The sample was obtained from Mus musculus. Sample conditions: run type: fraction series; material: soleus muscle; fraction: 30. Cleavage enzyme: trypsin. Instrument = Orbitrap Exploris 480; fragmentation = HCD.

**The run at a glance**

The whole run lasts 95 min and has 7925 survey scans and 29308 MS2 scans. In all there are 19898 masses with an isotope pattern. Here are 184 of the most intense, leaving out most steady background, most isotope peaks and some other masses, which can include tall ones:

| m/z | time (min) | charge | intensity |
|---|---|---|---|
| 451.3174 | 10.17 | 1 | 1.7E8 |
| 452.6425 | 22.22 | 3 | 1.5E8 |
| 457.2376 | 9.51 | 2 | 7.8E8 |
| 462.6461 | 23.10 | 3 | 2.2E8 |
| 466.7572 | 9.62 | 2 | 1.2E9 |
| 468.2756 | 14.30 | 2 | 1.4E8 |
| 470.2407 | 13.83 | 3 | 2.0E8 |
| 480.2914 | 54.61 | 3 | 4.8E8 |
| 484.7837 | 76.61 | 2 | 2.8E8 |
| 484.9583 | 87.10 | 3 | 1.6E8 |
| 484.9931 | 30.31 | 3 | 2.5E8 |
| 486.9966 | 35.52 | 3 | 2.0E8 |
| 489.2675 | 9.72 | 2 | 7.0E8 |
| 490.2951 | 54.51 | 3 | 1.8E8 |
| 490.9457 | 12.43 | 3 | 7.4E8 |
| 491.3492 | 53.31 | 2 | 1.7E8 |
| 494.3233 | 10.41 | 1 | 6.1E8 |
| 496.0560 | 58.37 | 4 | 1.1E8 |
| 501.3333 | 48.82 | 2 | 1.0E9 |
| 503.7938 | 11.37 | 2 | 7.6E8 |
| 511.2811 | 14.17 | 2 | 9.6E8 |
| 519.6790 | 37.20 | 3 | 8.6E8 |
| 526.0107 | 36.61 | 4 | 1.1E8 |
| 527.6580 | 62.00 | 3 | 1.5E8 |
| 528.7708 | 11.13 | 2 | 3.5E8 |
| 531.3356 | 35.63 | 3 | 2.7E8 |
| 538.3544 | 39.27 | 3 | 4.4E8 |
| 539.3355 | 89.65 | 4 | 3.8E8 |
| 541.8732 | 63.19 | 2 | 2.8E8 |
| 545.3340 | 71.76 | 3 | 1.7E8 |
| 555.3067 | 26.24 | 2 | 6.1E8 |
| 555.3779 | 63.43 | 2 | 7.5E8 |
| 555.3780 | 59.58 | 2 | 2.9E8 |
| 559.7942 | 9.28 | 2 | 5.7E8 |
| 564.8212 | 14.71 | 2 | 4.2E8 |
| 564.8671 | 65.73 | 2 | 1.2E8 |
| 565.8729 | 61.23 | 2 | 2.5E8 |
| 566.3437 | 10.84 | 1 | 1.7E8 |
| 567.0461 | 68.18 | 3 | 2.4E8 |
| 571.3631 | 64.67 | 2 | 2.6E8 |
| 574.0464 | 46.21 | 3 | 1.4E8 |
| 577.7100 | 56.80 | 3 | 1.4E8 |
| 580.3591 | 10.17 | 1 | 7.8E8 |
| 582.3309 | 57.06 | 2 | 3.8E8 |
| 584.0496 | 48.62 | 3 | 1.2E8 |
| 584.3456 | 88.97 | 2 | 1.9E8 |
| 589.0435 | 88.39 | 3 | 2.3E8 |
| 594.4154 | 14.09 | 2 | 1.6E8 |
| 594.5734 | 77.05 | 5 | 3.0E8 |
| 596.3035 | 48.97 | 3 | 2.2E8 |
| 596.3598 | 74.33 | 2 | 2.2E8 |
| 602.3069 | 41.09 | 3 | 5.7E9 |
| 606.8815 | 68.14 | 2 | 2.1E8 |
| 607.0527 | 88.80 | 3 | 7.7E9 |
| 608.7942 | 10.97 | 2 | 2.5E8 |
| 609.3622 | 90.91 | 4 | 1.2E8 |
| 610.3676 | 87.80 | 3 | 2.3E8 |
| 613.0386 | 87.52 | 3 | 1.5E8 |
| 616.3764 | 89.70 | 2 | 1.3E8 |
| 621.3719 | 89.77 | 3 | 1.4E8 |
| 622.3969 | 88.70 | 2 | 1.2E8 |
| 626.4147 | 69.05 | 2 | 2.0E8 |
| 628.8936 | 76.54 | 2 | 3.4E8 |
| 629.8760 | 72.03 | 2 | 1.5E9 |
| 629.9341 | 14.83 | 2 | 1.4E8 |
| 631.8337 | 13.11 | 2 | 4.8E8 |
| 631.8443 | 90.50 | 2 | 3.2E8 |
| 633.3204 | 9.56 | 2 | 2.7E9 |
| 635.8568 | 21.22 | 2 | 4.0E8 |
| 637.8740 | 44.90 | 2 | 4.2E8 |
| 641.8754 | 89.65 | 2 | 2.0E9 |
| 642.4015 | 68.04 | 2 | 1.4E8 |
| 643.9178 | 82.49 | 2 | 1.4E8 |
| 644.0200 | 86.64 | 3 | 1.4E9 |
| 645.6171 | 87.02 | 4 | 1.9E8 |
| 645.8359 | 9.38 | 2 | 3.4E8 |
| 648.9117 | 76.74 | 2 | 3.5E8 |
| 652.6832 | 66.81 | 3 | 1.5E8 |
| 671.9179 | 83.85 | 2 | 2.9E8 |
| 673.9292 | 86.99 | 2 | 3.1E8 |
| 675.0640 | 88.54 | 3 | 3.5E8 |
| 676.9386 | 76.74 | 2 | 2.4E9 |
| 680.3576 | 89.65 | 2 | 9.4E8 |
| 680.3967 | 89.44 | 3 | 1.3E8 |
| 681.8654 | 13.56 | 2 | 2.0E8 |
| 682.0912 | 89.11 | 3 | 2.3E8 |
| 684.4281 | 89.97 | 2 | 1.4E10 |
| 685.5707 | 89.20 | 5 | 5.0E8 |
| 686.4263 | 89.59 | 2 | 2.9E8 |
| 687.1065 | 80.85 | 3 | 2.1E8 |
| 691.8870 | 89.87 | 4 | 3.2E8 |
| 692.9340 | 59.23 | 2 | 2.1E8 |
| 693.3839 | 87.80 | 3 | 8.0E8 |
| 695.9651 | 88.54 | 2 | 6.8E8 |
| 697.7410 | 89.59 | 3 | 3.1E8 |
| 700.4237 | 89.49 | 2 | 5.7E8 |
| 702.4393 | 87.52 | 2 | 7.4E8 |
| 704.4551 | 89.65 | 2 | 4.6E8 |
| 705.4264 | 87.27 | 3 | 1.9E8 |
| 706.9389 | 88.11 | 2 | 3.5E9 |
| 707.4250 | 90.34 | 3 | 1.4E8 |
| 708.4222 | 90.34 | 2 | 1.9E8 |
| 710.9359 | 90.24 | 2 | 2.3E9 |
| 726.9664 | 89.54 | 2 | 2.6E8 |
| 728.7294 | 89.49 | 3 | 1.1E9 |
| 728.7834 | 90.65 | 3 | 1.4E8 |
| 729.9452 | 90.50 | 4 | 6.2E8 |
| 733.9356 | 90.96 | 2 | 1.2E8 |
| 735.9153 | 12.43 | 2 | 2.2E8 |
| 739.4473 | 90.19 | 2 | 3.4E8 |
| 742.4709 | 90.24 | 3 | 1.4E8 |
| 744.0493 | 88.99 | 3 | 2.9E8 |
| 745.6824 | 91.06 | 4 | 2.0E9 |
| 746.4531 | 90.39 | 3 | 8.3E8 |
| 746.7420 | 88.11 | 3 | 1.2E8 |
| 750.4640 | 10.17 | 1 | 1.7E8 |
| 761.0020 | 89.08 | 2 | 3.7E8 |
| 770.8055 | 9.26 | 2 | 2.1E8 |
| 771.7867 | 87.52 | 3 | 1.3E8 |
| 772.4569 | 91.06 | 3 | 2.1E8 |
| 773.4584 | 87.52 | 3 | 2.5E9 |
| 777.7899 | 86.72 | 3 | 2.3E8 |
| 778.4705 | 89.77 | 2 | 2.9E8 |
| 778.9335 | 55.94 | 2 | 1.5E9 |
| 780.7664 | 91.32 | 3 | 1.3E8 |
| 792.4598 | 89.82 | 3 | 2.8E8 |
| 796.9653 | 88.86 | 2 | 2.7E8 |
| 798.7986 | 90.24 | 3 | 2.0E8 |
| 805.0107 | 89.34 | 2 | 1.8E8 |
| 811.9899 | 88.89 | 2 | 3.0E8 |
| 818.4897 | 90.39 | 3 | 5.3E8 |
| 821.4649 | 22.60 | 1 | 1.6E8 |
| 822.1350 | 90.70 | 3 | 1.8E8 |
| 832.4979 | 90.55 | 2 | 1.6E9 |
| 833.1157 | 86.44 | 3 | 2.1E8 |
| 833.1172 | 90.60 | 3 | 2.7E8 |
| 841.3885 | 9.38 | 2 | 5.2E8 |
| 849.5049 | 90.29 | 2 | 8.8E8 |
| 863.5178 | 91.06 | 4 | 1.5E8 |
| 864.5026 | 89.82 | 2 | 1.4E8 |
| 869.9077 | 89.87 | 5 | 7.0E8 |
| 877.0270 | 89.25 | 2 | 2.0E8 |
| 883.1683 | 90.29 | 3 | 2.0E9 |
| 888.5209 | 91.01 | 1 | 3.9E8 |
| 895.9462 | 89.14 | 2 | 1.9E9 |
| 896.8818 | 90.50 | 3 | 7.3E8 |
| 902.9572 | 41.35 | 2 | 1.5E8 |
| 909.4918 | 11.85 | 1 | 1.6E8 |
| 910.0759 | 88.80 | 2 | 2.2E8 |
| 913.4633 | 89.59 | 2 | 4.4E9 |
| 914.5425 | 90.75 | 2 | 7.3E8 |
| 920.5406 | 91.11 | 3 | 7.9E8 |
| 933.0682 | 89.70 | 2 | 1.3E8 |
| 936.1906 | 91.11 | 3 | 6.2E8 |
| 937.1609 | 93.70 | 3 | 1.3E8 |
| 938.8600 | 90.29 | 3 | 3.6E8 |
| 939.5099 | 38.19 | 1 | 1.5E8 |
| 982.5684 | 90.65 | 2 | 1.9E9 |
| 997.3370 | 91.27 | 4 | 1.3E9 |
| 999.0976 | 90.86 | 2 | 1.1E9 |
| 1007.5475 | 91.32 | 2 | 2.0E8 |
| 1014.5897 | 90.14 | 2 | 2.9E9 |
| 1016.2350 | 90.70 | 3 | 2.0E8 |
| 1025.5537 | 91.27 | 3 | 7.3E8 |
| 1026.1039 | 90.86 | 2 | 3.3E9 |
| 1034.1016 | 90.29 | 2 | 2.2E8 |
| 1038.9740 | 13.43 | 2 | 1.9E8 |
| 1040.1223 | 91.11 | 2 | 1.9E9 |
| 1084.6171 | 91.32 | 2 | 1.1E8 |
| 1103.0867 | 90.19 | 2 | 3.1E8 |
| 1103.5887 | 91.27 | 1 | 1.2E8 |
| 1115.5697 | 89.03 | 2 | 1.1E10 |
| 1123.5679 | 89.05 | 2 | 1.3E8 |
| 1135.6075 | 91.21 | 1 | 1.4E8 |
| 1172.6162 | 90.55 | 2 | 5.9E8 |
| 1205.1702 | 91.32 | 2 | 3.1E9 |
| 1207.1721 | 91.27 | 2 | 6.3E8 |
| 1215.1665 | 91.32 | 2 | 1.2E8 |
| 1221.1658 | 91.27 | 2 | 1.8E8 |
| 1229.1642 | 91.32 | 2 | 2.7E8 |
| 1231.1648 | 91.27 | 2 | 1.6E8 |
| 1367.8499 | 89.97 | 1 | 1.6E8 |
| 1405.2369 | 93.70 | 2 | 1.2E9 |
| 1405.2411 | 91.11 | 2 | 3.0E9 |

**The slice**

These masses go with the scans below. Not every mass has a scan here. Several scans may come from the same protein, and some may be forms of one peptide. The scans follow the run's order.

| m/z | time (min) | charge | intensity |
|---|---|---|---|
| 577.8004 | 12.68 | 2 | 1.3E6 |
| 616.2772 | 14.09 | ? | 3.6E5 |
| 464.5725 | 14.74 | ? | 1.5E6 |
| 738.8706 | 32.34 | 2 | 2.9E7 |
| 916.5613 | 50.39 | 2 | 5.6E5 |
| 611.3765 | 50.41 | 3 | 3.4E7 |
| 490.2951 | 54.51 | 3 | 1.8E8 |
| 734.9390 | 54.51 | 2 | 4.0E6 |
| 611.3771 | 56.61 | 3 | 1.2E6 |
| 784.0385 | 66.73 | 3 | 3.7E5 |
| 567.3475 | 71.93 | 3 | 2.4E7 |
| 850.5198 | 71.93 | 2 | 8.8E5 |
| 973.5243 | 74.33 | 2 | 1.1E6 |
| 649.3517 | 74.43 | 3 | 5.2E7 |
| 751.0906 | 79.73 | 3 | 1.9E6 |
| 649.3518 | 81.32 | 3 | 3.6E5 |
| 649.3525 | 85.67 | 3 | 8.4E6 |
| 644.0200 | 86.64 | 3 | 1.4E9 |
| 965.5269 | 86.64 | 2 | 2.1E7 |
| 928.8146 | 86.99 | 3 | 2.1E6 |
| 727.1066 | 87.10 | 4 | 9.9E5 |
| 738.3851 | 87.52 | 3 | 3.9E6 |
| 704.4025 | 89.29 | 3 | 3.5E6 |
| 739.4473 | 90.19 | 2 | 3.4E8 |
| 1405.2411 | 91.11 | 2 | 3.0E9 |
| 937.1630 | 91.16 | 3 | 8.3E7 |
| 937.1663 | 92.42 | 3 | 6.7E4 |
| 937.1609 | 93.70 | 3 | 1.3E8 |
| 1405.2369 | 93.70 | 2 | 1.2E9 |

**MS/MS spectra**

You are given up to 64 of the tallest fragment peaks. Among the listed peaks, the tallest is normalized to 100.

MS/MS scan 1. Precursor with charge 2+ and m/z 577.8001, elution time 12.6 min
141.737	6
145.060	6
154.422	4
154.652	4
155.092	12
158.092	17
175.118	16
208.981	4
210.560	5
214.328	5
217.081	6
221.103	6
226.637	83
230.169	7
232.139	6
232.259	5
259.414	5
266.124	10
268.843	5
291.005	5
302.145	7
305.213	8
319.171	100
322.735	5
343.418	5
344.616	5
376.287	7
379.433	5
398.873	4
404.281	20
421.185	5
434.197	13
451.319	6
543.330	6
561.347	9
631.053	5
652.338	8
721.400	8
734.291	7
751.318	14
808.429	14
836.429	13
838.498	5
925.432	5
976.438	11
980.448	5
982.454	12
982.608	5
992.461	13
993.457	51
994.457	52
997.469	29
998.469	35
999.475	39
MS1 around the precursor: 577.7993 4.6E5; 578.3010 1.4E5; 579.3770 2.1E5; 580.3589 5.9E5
Shortlist:
- [TMTpro]-VTSEDSGR: 80%
- other: 20%
Source protein: Myomesin-3 (Myom3, A2ABU4), if the peptide is right
Labelled peaks: 175.118 y1; 232.139 y2; 319.171 y3; 434.197 y4; 751.318 y7; 404.281 b1; 721.400 b4; 836.429 b5; 158.092 y1-NH3; 302.145 y3-NH3; 734.291 y7-NH3; 376.287 a1; 808.429 a5; 305.213 tag ion

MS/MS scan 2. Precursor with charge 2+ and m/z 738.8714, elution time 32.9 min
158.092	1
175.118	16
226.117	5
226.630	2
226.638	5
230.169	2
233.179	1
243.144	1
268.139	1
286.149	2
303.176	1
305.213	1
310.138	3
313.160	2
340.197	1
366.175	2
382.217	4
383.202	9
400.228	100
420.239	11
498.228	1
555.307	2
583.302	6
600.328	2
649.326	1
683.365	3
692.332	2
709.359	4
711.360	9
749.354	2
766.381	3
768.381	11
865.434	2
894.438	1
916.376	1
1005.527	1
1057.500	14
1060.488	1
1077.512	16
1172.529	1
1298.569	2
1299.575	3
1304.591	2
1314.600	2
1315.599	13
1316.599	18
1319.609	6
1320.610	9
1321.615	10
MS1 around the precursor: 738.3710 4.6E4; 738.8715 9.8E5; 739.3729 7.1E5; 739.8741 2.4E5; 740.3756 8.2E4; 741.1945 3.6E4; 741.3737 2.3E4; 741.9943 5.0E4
Shortlist:
- [TMTpro]-DYQGPPDPQR: 99%
Source protein: Myomesin-3 (Myom3, A2ABU4)
Labelled peaks: 175.118 y1; 303.176 y2; 400.228 y3; 709.359 y6; 766.381 y7; 894.438 y8; 1057.500 y9; 420.239 b1; 583.302 b2; 711.360 b3; 768.381 b4; 865.434 b5; 1077.512 b7; 158.092 y1-NH3; 286.149 y2-NH3; 382.217 y3-H2O; 383.202 y3-NH3; 498.228 y4-NH3; 692.332 y6-NH3; 749.354 y7-NH3; 1060.488 b7-NH3; 555.307 a2; 683.365 a3; 226.117 internal PQ; 310.138 internal PPD; 305.213 tag ion

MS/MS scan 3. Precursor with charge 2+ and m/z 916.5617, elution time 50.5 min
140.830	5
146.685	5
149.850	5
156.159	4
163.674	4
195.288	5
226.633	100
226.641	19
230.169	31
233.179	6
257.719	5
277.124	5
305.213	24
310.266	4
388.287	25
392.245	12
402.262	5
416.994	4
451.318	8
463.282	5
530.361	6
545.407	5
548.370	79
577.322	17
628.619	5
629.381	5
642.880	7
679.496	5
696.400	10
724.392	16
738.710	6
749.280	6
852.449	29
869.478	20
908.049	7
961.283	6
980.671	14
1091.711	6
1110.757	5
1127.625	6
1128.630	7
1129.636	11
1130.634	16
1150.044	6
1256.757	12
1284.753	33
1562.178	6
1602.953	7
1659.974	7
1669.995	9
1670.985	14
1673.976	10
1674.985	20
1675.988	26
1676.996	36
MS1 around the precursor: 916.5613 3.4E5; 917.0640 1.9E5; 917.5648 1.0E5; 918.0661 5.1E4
Shortlist:
- [TMTpro]-SANFQK[TMTpro]PK[TMTpro]: 99%
Source protein: Myosin-2 (Myh2, G3UW82)
Labelled peaks: 451.318 y1; 548.370 y2; 980.671 y3; 392.245 b1; 463.282 b2; 577.322 b3; 724.392 b4; 852.449 b5; 1284.753 b6; 642.880 b6++; 530.361 y2-H2O; 1091.711 y4-NH3; 696.400 a4; 1256.757 a6; 908.049 precursor-NH3++; 305.213 tag ion

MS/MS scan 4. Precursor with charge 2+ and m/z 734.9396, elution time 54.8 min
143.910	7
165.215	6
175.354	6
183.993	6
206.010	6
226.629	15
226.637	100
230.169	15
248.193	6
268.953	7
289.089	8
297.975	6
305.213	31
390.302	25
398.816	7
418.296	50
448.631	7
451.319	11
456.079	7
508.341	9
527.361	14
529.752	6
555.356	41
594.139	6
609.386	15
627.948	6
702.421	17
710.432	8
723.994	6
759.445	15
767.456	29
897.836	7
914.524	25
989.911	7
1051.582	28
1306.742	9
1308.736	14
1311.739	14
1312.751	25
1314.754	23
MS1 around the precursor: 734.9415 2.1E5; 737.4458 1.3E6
Shortlist:
- [TMTpro]-IHFGTTGK[TMTpro]: 99%
Source protein: Myosin-2 (Myh2, G3UW82) (or a close relative)
Labelled peaks: 451.319 y1; 508.341 y2; 609.386 y3; 710.432 y4; 767.456 y5; 914.524 y6; 1051.582 y7; 418.296 b1; 555.356 b2; 702.421 b3; 759.445 b4; 390.302 a1; 527.361 a2; 305.213 tag ion

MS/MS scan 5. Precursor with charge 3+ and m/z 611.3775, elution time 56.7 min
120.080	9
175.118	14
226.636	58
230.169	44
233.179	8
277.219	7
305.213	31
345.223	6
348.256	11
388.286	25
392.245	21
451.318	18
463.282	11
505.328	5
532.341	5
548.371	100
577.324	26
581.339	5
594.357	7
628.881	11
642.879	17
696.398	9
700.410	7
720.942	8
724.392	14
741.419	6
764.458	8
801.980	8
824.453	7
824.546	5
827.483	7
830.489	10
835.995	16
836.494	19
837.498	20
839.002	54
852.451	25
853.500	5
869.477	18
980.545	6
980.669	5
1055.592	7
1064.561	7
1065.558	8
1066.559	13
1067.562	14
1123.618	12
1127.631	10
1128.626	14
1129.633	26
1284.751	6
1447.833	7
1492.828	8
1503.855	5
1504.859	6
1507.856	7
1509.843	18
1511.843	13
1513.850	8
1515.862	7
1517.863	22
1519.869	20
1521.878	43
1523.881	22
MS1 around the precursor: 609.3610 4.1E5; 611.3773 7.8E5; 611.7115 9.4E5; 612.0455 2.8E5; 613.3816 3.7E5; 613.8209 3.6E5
Same neutral mass as scan 3, in a different charge state, but 6 min later. Recurring here: scan 3's b3, b4, b5, b6, b6++, y1, y2 and y3.
Shortlist:
- [TMTpro]-SANFQK[TMTpro]PK[TMTpro]: 99%
Source protein: Myosin-2 (Myh2, G3UW82)
Labelled peaks: 451.318 y1; 548.371 y2; 980.669 y3; 720.942 y7++; 392.245 b1; 463.282 b2; 577.324 b3; 724.392 b4; 852.451 b5; 1284.751 b6; 642.879 b6++; 696.398 a4; 824.453 a5; 120.080 immonium F; 305.213 tag ion

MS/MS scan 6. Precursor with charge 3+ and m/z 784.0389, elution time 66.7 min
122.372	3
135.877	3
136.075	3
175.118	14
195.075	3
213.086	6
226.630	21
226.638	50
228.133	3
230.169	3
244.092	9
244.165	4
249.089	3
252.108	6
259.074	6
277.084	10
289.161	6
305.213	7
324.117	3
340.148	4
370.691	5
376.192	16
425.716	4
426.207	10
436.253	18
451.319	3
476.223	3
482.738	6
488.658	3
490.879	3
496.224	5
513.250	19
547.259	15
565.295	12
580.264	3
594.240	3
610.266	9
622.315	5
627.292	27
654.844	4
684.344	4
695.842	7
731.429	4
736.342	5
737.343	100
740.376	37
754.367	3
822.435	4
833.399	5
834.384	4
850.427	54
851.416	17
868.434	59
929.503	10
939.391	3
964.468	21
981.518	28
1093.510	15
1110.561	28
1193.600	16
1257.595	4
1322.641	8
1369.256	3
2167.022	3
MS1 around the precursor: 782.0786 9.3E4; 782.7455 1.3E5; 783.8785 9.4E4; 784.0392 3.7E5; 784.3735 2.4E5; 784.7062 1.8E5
Shortlist:
- [TMTpro]-MEGDLNEM[Oxidation]EIQLNHSNR: 99%
Source protein: Myosin-2 (Myh2, G3UW82) (or a close relative)
Labelled peaks: 175.118 y1; 289.161 y2; 376.192 y3; 513.250 y4; 627.292 y5; 740.376 y6; 370.691 y6++; 868.434 y7; 981.518 y8; 1110.561 y9; 1257.595 y10; 436.253 b1; 565.295 b2; 622.315 b3; 737.343 b4; 850.427 b5; 964.468 b6; 1093.510 b7; 496.224 y4-NH3; 610.266 y5-NH3; 851.416 y7-NH3; 425.716 y7-H2O++; 426.207 y7-NH3++; 1193.600 y10-CH4SO; 1322.641 y11-CH4SO; 822.435 a5; 228.133 internal LN; 244.092 internal NE; 249.089 internal EM[Oxidation]-CO; 252.108 internal NH; 259.074 internal EM[Oxidation]-H2O; 277.084 internal EM[Oxidation]; 305.213 tag ion

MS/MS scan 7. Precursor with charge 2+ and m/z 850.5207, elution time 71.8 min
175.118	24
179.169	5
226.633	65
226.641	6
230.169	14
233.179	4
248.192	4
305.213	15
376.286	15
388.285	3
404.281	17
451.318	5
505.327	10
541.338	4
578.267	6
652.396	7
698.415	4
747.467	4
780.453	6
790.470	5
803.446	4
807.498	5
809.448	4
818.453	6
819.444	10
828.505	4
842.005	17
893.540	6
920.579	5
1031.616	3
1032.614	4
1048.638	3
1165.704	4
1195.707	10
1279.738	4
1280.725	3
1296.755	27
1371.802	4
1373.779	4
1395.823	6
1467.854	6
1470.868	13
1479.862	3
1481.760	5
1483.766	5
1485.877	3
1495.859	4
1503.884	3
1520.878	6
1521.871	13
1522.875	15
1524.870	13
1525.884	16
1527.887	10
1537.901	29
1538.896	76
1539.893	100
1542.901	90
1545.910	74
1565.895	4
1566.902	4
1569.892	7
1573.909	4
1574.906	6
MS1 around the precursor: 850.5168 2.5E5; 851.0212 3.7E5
Shortlist:
- [TMTpro]-VTFQLK[TMTpro]AER: 99%
Source protein: Myosin-2 (Myh2, G3UW82) (or a close relative)
Labelled peaks: 175.118 y1; 807.498 y4; 920.579 y5; 1048.638 y6; 1195.707 y7; 1296.755 y8; 404.281 b1; 505.327 b2; 652.396 b3; 780.453 b4; 893.540 b5; 790.470 y4-NH3; 1031.616 y6-NH3; 1279.738 y8-NH3; 376.286 a1; 842.005 precursor-NH3++; 305.213 tag ion; 1032.614 y6-NH3 13C

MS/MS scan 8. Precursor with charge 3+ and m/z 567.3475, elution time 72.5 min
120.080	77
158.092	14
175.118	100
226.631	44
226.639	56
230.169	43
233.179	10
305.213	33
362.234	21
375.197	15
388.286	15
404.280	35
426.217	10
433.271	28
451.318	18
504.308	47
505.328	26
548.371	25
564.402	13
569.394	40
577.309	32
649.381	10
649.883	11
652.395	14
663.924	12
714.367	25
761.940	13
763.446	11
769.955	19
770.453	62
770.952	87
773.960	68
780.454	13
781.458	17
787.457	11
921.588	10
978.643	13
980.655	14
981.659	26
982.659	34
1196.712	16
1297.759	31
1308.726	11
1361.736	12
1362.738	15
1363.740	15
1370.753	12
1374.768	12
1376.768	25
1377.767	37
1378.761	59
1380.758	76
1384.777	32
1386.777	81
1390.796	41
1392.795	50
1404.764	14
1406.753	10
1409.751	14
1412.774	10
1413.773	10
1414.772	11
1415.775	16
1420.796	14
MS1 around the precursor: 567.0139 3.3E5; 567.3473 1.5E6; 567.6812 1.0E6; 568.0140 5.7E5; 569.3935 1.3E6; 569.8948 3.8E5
The same neutral mass as scan 7, in a different charge state. The peaks in common include scan 7's b1, b2, b3, b4 and y1.
Shortlist:
- [TMTpro]-VTFQLK[TMTpro]AER: 99%
Source protein: Myosin-2 (Myh2, G3UW82) (or a close relative)
Labelled peaks: 175.118 y1; 375.197 y3; 404.280 b1; 505.328 b2; 652.395 b3; 780.454 b4; 158.092 y1-NH3; 120.080 immonium F; 305.213 tag ion

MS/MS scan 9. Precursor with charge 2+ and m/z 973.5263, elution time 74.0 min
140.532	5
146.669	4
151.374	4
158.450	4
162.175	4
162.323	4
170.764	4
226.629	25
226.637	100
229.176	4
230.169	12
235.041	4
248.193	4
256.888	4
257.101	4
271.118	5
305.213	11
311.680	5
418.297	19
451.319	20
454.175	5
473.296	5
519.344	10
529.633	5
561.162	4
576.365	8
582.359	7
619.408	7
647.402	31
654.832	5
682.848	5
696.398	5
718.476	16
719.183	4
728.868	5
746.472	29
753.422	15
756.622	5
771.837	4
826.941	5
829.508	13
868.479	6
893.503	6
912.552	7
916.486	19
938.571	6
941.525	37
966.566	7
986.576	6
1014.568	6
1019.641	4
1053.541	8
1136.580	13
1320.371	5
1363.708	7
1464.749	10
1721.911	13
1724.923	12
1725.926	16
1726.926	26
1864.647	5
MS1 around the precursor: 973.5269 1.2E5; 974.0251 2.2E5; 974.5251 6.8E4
Shortlist:
- [TMTpro]-LTGAVM[Oxidation]HYGNMK[TMTpro]: 99%
Source protein: Myosin-2 (Myh2, G3UW82) (or a close relative)
Labelled peaks: 451.319 y1; 582.359 y2; 696.398 y3; 753.422 y4; 916.486 y5; 1053.541 y6; 418.297 b1; 519.344 b2; 576.365 b3; 647.402 b4; 746.472 b5; 893.503 b6; 682.848 b10++; 1136.580 y7-CH4SO; 1363.708 y10-CH4SO; 1464.749 y11-CH4SO; 829.508 b6-CH4SO; 966.566 b7-CH4SO; 619.408 a4; 718.476 a5; 941.525 precursor-CH4SO++; 305.213 tag ion

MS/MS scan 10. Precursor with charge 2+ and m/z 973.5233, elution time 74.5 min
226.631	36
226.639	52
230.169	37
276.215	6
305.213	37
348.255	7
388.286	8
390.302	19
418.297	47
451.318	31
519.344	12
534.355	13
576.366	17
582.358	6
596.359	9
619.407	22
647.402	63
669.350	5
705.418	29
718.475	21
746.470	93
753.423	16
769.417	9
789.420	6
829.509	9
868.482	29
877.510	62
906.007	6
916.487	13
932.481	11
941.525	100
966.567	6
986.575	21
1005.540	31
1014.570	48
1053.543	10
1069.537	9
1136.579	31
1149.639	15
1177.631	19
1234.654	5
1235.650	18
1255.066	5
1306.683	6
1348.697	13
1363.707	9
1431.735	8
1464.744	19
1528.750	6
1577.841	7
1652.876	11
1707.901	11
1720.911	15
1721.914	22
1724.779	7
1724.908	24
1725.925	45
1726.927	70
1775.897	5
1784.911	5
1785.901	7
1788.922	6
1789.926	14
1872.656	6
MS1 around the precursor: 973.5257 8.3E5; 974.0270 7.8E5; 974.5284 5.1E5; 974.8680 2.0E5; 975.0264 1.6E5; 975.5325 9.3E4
Same precursor as scan 9. A modification may sit on another residue here, which would move the fragments between the two sites. Shared peaks include scan 9's b1, b2, b3, b4, b5 and y1.
Shortlist:
- [TMTpro]-LTGAVMHYGNM[Oxidation]K[TMTpro]: 99%
Source protein: Myosin-2 (Myh2, G3UW82) (or a close relative)
Labelled peaks: 451.318 y1; 769.417 y4; 932.481 y5; 1069.537 y6; 1528.750 y11; 418.297 b1; 519.344 b2; 576.366 b3; 647.402 b4; 746.470 b5; 877.510 b6; 1014.570 b7; 1177.631 b8; 1234.654 b9; 1348.697 b10; 534.355 y2-CH4SO; 705.418 y4-CH4SO; 868.482 y5-CH4SO; 1005.540 y6-CH4SO; 1136.579 y7-CH4SO; 1235.650 y8-CH4SO; 1306.683 y9-CH4SO; 1363.707 y10-CH4SO; 1464.744 y11-CH4SO; 1431.735 b11-CH4SO; 390.302 a1; 619.407 a4; 718.475 a5; 986.575 a7; 1149.639 a8; 941.525 precursor-CH4SO++; 305.213 tag ion

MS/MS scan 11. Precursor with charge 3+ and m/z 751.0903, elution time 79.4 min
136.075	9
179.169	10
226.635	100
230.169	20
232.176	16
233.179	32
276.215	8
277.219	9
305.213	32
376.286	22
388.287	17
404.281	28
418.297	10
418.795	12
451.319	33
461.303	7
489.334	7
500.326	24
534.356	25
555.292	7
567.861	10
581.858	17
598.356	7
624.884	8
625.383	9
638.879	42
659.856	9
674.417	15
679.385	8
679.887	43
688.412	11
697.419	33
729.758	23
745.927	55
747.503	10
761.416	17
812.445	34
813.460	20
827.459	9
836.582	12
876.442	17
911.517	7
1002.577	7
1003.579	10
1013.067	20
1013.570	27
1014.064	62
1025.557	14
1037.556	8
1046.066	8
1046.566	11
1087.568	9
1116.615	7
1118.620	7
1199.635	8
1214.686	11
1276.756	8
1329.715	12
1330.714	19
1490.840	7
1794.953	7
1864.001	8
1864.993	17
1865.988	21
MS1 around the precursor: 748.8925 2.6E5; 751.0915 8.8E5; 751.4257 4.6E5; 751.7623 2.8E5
Shortlist:
- [TMTpro]-VK[TMTpro]YYNVDYM[Oxidation]K[TMTpro]: 99%
Source protein: Myomesin-3 (Myom3, A2ABU4)
Labelled peaks: 451.319 y1; 598.356 y2; 761.416 y3; 876.442 y4; 404.281 b1; 836.582 b2; 418.795 b2++; 500.326 b3++; 581.858 b4++; 1276.756 b5; 638.879 b5++; 688.412 b6++; 1490.840 b7; 745.927 b7++; 827.459 b8++; 534.356 y2-CH4SO; 697.419 y3-CH4SO; 812.445 y4-CH4SO; 911.517 y5-CH4SO; 1025.557 y6-CH4SO; 376.286 a1; 729.758 precursor-CH4SO+++; 136.075 immonium Y; 305.213 tag ion

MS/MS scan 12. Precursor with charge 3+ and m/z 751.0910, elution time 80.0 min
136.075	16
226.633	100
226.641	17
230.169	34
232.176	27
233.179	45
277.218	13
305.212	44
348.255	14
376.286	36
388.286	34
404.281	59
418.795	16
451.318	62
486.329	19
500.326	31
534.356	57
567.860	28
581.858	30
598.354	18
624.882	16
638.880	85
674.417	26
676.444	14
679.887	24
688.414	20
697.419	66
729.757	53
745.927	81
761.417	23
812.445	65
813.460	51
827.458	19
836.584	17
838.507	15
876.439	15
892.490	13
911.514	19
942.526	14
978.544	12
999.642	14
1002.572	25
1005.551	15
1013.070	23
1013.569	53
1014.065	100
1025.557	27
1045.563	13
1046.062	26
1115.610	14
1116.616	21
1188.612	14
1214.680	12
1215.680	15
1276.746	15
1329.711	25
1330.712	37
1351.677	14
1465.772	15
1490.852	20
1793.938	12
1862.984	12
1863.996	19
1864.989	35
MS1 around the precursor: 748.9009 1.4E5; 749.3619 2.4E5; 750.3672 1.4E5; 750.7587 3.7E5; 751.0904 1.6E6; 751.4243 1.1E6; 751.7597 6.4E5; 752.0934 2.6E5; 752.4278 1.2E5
The same precursor as scan 11. The peaks in common include scan 11's b6++, b7, b7++, b8++, y1, y2, y3 and y4.
Shortlist:
- [TMTpro]-VK[TMTpro]YYNVDYM[Oxidation]K[TMTpro]: 99%
Source protein: Myomesin-3 (Myom3, A2ABU4)
Labelled peaks: 451.318 y1; 598.354 y2; 761.417 y3; 876.439 y4; 404.281 b1; 836.584 b2; 418.795 b2++; 999.642 b3; 500.326 b3++; 581.858 b4++; 1276.746 b5; 638.880 b5++; 688.414 b6++; 1490.852 b7; 745.927 b7++; 827.458 b8++; 534.356 y2-CH4SO; 697.419 y3-CH4SO; 812.445 y4-CH4SO; 911.514 y5-CH4SO; 1025.557 y6-CH4SO; 1188.612 y7-CH4SO; 1351.677 y8-CH4SO; 376.286 a1; 729.757 precursor-CH4SO+++; 136.075 immonium Y; 305.212 tag ion

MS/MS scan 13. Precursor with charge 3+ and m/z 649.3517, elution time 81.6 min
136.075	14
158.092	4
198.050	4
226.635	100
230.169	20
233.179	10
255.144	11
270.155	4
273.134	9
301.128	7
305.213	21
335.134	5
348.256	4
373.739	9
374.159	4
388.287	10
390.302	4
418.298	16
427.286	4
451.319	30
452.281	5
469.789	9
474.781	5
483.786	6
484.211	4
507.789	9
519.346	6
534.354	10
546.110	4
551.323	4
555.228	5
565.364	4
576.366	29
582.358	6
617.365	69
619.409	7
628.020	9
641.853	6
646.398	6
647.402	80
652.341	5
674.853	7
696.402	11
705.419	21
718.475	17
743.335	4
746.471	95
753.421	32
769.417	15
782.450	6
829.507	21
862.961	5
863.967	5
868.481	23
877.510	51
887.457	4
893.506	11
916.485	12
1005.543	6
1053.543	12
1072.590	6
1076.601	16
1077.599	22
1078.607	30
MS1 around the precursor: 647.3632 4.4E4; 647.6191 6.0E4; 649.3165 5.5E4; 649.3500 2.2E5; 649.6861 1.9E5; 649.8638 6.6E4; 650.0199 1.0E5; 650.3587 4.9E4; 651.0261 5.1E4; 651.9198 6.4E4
The same neutral mass as scan 10, in a different charge state, but 7 min later. A modification may sit on another residue here, which would move the fragments between the two sites. Shared peaks include scan 10's b1, b2, b3, b4, b5 and y1.
Shortlist:
- [TMTpro]-LTGAVM[Oxidation]HYGNMK[TMTpro]: 99%
Source protein: Myosin-2 (Myh2, G3UW82) (or a close relative)
Labelled peaks: 451.319 y1; 582.358 y2; 696.402 y3; 753.421 y4; 916.485 y5; 1053.543 y6; 418.298 b1; 519.346 b2; 576.366 b3; 647.402 b4; 746.471 b5; 893.506 b6; 829.507 b6-CH4SO; 390.302 a1; 619.409 a4; 718.475 a5; 628.020 precursor-CH4SO+++; 335.134 internal YGN; 136.075 immonium Y; 305.213 tag ion

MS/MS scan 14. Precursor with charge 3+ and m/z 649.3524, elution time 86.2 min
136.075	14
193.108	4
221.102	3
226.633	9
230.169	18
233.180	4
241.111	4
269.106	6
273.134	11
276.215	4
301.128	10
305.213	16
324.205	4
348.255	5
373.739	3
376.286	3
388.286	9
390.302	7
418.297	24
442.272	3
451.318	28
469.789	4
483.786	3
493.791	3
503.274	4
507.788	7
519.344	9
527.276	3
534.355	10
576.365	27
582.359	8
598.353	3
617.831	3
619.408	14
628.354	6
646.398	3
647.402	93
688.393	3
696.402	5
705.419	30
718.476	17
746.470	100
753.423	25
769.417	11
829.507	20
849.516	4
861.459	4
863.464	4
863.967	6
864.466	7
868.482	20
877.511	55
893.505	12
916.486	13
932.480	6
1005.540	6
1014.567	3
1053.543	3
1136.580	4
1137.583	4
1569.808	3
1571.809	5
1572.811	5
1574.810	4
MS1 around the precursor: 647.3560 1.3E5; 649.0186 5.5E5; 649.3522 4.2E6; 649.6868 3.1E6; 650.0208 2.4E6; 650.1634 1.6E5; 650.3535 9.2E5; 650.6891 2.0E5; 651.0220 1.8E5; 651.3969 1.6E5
Same precursor as scan 13, but 5 min later. Shared peaks include that scan's b5, b6, y1, y2, y3, y4, y5 and y6.
Shortlist:
- [TMTpro]-LTGAVM[Oxidation]HYGNMK[TMTpro]: 90%
- [TMTpro]-LTGAVMHYGNM[Oxidation]K[TMTpro]: 5%
Source protein: Myosin-2 (Myh2, G3UW82) (or a close relative)
Labelled peaks (top candidate): 451.318 y1; 582.359 y2; 696.402 y3; 753.423 y4; 916.486 y5; 1053.543 y6; 527.276 y6++; 418.297 b1; 519.344 b2; 576.365 b3; 647.402 b4; 746.470 b5; 893.505 b6; 1136.580 y7-CH4SO; 829.507 b6-CH4SO; 390.302 a1; 619.408 a4; 718.476 a5; 273.134 internal HY-CO; 301.128 internal HY; 136.075 immonium Y; 305.213 tag ion; 1137.583 y7-CH4SO 13C

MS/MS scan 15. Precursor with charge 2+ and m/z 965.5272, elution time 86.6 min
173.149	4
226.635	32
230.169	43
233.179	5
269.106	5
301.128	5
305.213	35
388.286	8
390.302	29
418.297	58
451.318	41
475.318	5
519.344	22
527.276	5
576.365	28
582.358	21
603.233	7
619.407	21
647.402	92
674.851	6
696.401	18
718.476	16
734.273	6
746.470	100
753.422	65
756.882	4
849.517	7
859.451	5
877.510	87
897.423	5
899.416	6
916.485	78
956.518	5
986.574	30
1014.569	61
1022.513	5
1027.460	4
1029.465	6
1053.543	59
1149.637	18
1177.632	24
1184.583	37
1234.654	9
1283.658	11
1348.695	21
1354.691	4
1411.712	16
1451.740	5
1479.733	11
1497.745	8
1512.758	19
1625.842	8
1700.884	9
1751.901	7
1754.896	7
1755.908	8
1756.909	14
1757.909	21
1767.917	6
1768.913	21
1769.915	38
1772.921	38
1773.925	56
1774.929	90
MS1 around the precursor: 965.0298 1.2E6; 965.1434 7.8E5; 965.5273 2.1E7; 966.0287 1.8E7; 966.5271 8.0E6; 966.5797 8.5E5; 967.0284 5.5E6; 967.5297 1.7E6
Against scan 10, the neutral mass is about 15.99 Da lighter. Recurring here: that scan's b4, b5, b6, b7, b8, b9, b10 and y1. Moved by the same mass: that scan's y4 to 753.422, y5 to 916.485, y6 to 1053.543, y11 to 1512.758.
Shortlist:
- [TMTpro]-LTGAVMHYGNMK[TMTpro]: 99%
Source protein: Myosin-2 (Myh2, G3UW82) (or a close relative)
Labelled peaks: 451.318 y1; 582.358 y2; 696.401 y3; 753.422 y4; 916.485 y5; 1053.543 y6; 527.276 y6++; 1184.583 y7; 1283.658 y8; 1354.691 y9; 1411.712 y10; 1512.758 y11; 756.882 y11++; 418.297 b1; 519.344 b2; 576.365 b3; 647.402 b4; 746.470 b5; 877.510 b6; 1014.569 b7; 1177.632 b8; 1234.654 b9; 1348.695 b10; 674.851 b10++; 1479.733 b11; 390.302 a1; 619.407 a4; 718.476 a5; 849.517 a6; 986.574 a7; 1149.637 a8; 1451.740 a11; 956.518 precursor-H2O++; 269.106 internal MH; 301.128 internal HY; 305.213 tag ion

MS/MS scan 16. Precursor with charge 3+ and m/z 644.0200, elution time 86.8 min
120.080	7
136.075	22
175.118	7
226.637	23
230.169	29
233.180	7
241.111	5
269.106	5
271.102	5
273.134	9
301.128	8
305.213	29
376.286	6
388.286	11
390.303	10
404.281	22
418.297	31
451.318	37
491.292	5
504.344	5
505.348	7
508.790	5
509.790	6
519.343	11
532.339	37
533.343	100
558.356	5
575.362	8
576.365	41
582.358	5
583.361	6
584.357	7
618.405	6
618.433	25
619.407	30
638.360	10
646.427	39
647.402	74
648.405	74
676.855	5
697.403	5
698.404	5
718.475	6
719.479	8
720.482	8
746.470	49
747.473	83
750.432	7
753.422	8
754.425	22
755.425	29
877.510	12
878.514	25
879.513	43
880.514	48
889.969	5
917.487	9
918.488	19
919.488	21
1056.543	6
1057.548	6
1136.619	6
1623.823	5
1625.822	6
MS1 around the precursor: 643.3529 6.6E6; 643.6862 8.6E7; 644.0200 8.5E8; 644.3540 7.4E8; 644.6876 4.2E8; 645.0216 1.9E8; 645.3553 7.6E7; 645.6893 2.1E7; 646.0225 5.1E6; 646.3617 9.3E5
The same neutral mass as scan 15, at another charge and at about the same time. Recurring here: that scan's b2, b3, b4, b5, b6, y1, y2 and y4.
Shortlist:
- [TMTpro]-LTGAVMHYGNMK[TMTpro]: 99%
Source protein: Myosin-2 (Myh2, G3UW82) (or a close relative)
Labelled peaks: 451.318 y1; 582.358 y2; 753.422 y4; 418.297 b1; 519.343 b2; 576.365 b3; 647.402 b4; 746.470 b5; 877.510 b6; 558.356 b3-H2O; 390.303 a1; 619.407 a4; 718.475 a5; 136.075 immonium Y; 305.213 tag ion

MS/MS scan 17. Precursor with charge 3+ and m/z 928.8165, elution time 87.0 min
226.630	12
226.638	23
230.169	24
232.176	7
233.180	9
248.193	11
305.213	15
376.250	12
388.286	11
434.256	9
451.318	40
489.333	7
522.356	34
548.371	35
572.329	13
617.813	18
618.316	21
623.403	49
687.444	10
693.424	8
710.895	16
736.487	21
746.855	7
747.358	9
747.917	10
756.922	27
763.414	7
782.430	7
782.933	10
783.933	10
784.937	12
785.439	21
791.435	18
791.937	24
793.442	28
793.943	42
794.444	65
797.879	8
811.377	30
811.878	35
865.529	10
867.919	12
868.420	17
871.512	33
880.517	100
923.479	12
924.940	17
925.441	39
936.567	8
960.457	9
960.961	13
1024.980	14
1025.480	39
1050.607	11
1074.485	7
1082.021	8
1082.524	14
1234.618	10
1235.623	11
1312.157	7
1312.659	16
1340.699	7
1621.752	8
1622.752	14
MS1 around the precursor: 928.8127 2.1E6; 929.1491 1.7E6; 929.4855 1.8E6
Shortlist:
- [TMTpro]-EVTERAEDEEEINAELTAK[TMTpro]: 99%
Source protein: Myosin-2 (Myh2, G3UW82) (or a close relative)
Labelled peaks: 451.318 y1; 522.356 y2; 623.403 y3; 736.487 y4; 865.529 y5; 936.567 y6; 1050.607 y7; 434.256 b1; 763.414 b4; 1234.618 b8; 617.813 b8++; 746.855 b10++; 1621.752 b11; 811.377 b11++; 867.919 b12++; 924.940 b13++; 960.457 b14++; 1024.980 b15++; 305.213 tag ion; 618.316 b8++ 13C; 747.358 b10++ 13C; 811.878 b11++ 13C; 868.420 b12++ 13C; 960.961 b14++ 13C; 1235.623 b8 13C; 1622.752 b11 13C

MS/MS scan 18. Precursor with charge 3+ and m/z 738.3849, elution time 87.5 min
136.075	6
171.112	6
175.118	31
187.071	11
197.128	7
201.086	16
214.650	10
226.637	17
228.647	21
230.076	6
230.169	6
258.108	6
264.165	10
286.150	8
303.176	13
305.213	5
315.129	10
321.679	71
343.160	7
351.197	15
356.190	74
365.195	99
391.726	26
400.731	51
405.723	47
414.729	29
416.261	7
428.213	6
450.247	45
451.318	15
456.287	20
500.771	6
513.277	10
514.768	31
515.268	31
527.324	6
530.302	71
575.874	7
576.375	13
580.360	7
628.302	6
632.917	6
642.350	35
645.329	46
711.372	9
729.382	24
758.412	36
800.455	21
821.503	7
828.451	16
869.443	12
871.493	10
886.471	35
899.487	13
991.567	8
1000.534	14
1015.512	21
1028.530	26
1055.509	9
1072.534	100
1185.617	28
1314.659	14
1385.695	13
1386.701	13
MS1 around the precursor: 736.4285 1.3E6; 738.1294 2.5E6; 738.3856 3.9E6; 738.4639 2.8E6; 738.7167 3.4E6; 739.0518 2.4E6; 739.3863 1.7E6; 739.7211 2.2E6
Shortlist:
- [TMTpro]-HADTVAELGEQIDNLQR: 99%
Source protein: a variant or close relative of Myosin-2 (Myh2, G3UW82)
Labelled peaks: 175.118 y1; 303.176 y2; 416.261 y3; 530.302 y4; 645.329 y5; 758.412 y6; 886.471 y7; 1015.512 y8; 1072.534 y9; 1185.617 y10; 1314.659 y11; 1385.695 y12; 729.382 b4; 365.195 b4++; 828.451 b5; 414.729 b5++; 899.487 b6; 450.247 b6++; 1028.530 b7; 514.768 b7++; 286.150 y2-NH3; 513.277 y4-NH3; 628.302 y5-NH3; 869.443 y7-NH3; 1055.509 y9-NH3; 711.372 b4-H2O; 356.190 b4-H2O++; 405.723 b5-H2O++; 800.455 a5; 871.493 a6; 1000.534 a7; 171.112 internal VA; 187.071 internal AD; 201.086 internal AE; 230.076 internal DN; 258.108 internal EQ; 315.129 internal GEQ; 343.160 internal IDN; 428.213 internal LGEQ; 305.213 tag ion; 515.268 b7++ 13C; 1386.701 y12 13C

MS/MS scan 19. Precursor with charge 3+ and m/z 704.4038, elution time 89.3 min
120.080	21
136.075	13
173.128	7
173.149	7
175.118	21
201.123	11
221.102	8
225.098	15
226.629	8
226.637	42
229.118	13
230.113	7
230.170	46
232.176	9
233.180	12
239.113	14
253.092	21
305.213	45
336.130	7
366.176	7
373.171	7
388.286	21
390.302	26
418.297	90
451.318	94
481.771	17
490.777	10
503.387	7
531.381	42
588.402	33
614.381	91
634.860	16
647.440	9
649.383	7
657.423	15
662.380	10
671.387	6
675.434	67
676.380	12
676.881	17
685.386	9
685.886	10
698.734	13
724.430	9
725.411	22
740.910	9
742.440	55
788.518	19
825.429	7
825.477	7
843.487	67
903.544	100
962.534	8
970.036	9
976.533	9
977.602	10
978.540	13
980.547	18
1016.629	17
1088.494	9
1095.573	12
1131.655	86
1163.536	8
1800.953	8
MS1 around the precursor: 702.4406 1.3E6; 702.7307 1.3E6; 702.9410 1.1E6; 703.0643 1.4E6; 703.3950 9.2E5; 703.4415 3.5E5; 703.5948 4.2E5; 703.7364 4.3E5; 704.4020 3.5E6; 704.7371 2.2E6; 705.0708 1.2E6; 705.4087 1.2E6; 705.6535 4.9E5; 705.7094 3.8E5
Shortlist:
- [TMTpro]-LLGSIDIDHTQYK[TMTpro]: 99%
Source protein: Myosin-2 (Myh2, G3UW82) (or a close relative)
Labelled peaks: 451.318 y1; 614.381 y2; 742.440 y3; 843.487 y4; 980.547 y5; 490.777 y5++; 1095.573 y6; 418.297 b1; 531.381 b2; 588.402 b3; 675.434 b4; 788.518 b5; 903.544 b6; 1016.629 b7; 1131.655 b8; 634.860 b9++; 685.386 b10++; 724.430 y3-H2O; 725.411 y3-NH3; 825.477 y4-H2O; 962.534 y5-H2O; 481.771 y5-H2O++; 657.423 b4-H2O; 676.380 b10-H2O++; 390.302 a1; 503.387 a2; 647.440 a4; 698.734 precursor-NH3+++; 173.128 internal SI-CO; 201.123 internal SI; 221.102 internal HT-H2O; 225.098 internal DH-CO; 229.118 internal ID; 230.113 internal TQ; 239.113 internal HT; 253.092 internal DH; 366.176 internal IDH; 373.171 internal GSID; 136.075 immonium Y; 305.213 tag ion; 676.881 b10-H2O++ 13C; 685.886 b10++ 13C

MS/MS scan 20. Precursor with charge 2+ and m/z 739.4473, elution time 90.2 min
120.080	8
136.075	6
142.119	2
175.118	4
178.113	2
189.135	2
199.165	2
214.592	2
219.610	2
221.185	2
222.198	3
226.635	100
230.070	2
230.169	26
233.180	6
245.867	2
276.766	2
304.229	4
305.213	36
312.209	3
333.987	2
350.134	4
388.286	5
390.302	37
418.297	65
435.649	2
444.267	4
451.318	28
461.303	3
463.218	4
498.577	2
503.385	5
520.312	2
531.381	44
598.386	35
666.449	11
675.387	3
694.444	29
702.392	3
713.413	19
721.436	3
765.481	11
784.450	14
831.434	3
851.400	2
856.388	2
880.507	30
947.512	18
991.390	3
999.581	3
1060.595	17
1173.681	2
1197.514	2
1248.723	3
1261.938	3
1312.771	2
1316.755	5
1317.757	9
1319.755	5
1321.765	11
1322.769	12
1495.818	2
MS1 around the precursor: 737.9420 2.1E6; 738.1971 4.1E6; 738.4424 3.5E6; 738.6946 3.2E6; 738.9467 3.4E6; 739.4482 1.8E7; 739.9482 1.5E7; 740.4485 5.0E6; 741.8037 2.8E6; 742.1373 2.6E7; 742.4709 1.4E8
Shortlist:
- [TMTpro]-ILYADFK[TMTpro]: 99%
Source protein: Myosin-2 (Myh2, G3UW82) (or a close relative)
Labelled peaks: 451.318 y1; 598.386 y2; 713.413 y3; 784.450 y4; 947.512 y5; 1060.595 y6; 418.297 b1; 531.381 b2; 694.444 b3; 765.481 b4; 880.507 b5; 390.302 a1; 503.385 a2; 666.449 a3; 350.134 internal YAD; 463.218 internal LYAD; 120.080 immonium F; 136.075 immonium Y; 305.213 tag ion

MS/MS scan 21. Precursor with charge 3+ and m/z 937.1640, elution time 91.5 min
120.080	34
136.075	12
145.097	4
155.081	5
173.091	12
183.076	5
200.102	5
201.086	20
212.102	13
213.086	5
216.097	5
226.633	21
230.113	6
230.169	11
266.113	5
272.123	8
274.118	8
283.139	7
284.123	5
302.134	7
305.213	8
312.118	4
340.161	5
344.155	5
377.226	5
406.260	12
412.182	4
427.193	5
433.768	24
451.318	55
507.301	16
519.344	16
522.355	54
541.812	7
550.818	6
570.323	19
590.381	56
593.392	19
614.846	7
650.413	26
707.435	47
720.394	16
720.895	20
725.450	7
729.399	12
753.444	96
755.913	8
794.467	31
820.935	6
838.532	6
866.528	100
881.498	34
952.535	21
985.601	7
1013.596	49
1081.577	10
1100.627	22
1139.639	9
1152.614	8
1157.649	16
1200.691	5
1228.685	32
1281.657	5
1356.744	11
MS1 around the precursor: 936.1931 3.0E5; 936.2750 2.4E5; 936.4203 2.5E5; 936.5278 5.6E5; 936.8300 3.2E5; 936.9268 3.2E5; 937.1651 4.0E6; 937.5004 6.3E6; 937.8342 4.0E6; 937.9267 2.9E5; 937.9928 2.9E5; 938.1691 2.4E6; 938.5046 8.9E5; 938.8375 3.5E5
Shortlist:
- [TMTpro]-TLAYLFSGAQTAEAEASSGGAAK[TMTpro]: 99%
Source protein: Myosin-2 (Myh2, G3UW82)
Labelled peaks: 451.318 y1; 522.355 y2; 593.392 y3; 650.413 y4; 707.435 y5; 794.467 y6; 881.498 y7; 952.535 y8; 1081.577 y9; 1152.614 y10; 1281.657 y11; 406.260 b1; 519.344 b2; 590.381 b3; 753.444 b4; 866.528 b5; 1013.596 b6; 1100.627 b7; 1157.649 b8; 1228.685 b9; 1356.744 b10; 1139.639 b8-H2O; 725.450 a4; 838.532 a5; 985.601 a6; 1200.691 a9; 145.097 internal TA-CO; 155.081 internal TA-H2O; 173.091 internal TA; 183.076 internal AE-H2O; 200.102 internal AQ; 201.086 internal AE; 212.102 internal QT-H2O; 216.097 internal SGA; 230.113 internal QT; 272.123 internal AEA; 284.123 internal TAE-H2O; 302.134 internal TAE; 344.155 internal SGAQ; 120.080 immonium F; 136.075 immonium Y; 305.213 tag ion

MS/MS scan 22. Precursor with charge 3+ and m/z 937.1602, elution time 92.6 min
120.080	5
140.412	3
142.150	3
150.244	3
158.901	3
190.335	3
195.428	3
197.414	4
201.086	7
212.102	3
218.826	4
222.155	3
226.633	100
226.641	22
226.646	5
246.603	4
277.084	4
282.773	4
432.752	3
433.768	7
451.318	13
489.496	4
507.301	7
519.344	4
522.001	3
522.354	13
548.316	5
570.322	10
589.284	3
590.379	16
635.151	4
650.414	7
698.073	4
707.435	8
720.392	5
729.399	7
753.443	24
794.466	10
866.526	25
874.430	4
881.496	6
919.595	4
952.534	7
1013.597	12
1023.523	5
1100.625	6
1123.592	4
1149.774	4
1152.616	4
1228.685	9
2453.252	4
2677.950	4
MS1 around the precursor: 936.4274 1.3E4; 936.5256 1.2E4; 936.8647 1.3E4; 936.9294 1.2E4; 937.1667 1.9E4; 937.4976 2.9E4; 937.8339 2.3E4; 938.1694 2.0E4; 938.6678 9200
Same precursor as scan 21. The peaks in common include scan 21's y1, y2, y4, y5, y6, y7, y8 and y10.
Shortlist:
- [TMTpro]-TLAYLFSGAQTAEAEASSGGAAK[TMTpro]: 99%
Source protein: Myosin-2 (Myh2, G3UW82)
Labelled peaks: 451.318 y1; 522.354 y2; 650.414 y4; 707.435 y5; 794.466 y6; 881.496 y7; 952.534 y8; 1152.616 y10; 519.344 b2; 590.379 b3; 753.443 b4; 866.526 b5; 1013.597 b6; 1100.625 b7; 1228.685 b9; 120.080 immonium F

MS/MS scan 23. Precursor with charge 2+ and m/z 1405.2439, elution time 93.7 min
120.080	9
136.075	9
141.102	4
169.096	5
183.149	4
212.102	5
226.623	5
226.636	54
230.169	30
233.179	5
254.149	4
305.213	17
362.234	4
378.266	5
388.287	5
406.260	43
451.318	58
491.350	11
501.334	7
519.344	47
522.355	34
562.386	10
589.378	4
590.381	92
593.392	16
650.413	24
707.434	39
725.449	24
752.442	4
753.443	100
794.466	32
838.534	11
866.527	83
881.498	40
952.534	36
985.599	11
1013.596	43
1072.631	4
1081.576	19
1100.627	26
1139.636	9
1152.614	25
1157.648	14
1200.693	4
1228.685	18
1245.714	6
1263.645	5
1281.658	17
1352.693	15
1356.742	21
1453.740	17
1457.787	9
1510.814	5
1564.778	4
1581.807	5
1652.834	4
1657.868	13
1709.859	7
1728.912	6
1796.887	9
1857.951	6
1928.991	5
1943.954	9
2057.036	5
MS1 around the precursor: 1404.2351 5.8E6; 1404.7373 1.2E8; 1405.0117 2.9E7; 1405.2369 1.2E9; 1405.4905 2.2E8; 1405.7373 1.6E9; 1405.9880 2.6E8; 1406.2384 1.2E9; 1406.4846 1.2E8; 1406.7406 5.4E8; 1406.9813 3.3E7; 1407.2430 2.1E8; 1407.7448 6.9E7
The same neutral mass as scan 21, in a different charge state, but 2 min later. The peaks in common include that scan's y4, y5, y6, y7, y8, y9, y10 and y11.
Shortlist:
- [TMTpro]-TLAYLFSGAQTAEAEASSGGAAK[TMTpro]: 99%
Source protein: Myosin-2 (Myh2, G3UW82)
Labelled peaks: 451.318 y1; 522.355 y2; 593.392 y3; 650.413 y4; 707.434 y5; 794.466 y6; 881.498 y7; 952.534 y8; 1081.576 y9; 1152.614 y10; 1281.658 y11; 1352.693 y12; 1453.740 y13; 1581.807 y14; 1652.834 y15; 1709.859 y16; 1796.887 y17; 1943.954 y18; 2057.036 y19; 406.260 b1; 519.344 b2; 590.381 b3; 753.443 b4; 866.527 b5; 1013.596 b6; 1100.627 b7; 1157.648 b8; 1228.685 b9; 1356.742 b10; 1457.787 b11; 1657.868 b13; 1728.912 b14; 1857.951 b15; 1928.991 b16; 1263.645 y11-H2O; 1564.778 y14-NH3; 501.334 b2-H2O; 1139.636 b8-H2O; 1510.814 b12-H2O; 378.266 a1; 491.350 a2; 562.386 a3; 725.449 a4; 838.534 a5; 985.599 a6; 1072.631 a7; 1200.693 a9; 120.080 immonium F; 136.075 immonium Y; 305.213 tag ion

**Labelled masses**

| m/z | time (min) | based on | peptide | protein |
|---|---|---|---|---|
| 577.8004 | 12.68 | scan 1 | [TMTpro]-VTSEDSGR (uncertain) | Myom3, if the peptide is right |
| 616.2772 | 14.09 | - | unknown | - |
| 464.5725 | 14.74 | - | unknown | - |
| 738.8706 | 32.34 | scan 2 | [TMTpro]-DYQGPPDPQR | Myom3 |
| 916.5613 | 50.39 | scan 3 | [TMTpro]-SANFQK[TMTpro]PK[TMTpro] | Myh2 |
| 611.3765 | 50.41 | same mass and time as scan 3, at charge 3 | [TMTpro]-SANFQK[TMTpro]PK[TMTpro] | Myh2 |
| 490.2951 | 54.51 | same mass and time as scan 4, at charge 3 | [TMTpro]-IHFGTTGK[TMTpro] | Myh2 (or a close relative) |
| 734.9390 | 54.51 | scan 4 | [TMTpro]-IHFGTTGK[TMTpro] | Myh2 (or a close relative) |
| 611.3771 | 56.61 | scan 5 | [TMTpro]-SANFQK[TMTpro]PK[TMTpro] | Myh2 |
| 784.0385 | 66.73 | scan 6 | [TMTpro]-MEGDLNEM[Oxidation]EIQLNHSNR | Myh2 (or a close relative) |
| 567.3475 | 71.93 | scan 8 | [TMTpro]-VTFQLK[TMTpro]AER | Myh2 (or a close relative) |
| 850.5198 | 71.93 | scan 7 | [TMTpro]-VTFQLK[TMTpro]AER | Myh2 (or a close relative) |
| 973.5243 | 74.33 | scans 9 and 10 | [TMTpro]-LTGAVM[Oxidation]HYGNMK[TMTpro] | Myh2 (or a close relative) |
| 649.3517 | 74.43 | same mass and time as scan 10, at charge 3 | [TMTpro]-LTGAVMHYGNM[Oxidation]K[TMTpro] | Myh2 (or a close relative) |
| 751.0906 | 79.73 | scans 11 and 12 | [TMTpro]-VK[TMTpro]YYNVDYM[Oxidation]K[TMTpro] | Myom3 |
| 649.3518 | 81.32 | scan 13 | [TMTpro]-LTGAVM[Oxidation]HYGNMK[TMTpro] | Myh2 (or a close relative) |
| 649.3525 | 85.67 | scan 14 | [TMTpro]-LTGAVM[Oxidation]HYGNMK[TMTpro] (site uncertain) | Myh2 (or a close relative) |
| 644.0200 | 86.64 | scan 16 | [TMTpro]-LTGAVMHYGNMK[TMTpro] | Myh2 (or a close relative) |
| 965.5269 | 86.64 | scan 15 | [TMTpro]-LTGAVMHYGNMK[TMTpro] | Myh2 (or a close relative) |
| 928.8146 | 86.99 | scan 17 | [TMTpro]-EVTERAEDEEEINAELTAK[TMTpro] | Myh2 (or a close relative) |
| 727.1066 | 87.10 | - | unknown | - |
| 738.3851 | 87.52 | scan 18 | [TMTpro]-HADTVAELGEQIDNLQR | a variant or close relative of Myh2 |
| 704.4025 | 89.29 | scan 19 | [TMTpro]-LLGSIDIDHTQYK[TMTpro] | Myh2 (or a close relative) |
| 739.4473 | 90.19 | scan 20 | [TMTpro]-ILYADFK[TMTpro] | Myh2 (or a close relative) |
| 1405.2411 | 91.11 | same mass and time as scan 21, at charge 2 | [TMTpro]-TLAYLFSGAQTAEAEASSGGAAK[TMTpro] | Myh2 |
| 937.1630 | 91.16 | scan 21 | [TMTpro]-TLAYLFSGAQTAEAEASSGGAAK[TMTpro] | Myh2 |
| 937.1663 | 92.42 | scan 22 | [TMTpro]-TLAYLFSGAQTAEAEASSGGAAK[TMTpro] | Myh2 |
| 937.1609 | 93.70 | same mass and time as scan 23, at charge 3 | [TMTpro]-TLAYLFSGAQTAEAEASSGGAAK[TMTpro] | Myh2 |
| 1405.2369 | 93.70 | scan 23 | [TMTpro]-TLAYLFSGAQTAEAEASSGGAAK[TMTpro] | Myh2 |

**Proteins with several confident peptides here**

- Scans 2, 11 and 12: 2 peptides of Myomesin-3 (Myom3, A2ABU4). These scans cover residues 937-946 and 1244-1253 of its 1439 residues. Scan 1 may belong here too.
- Scans 3, 4, 5, 6, 7, 8, 9, 10, 13, 14, 15, 16, 17, 18, 19, 20, 21, 22 and 23: 10 peptides of Myosin-2 (Myh2, G3UW82) or of its close relatives.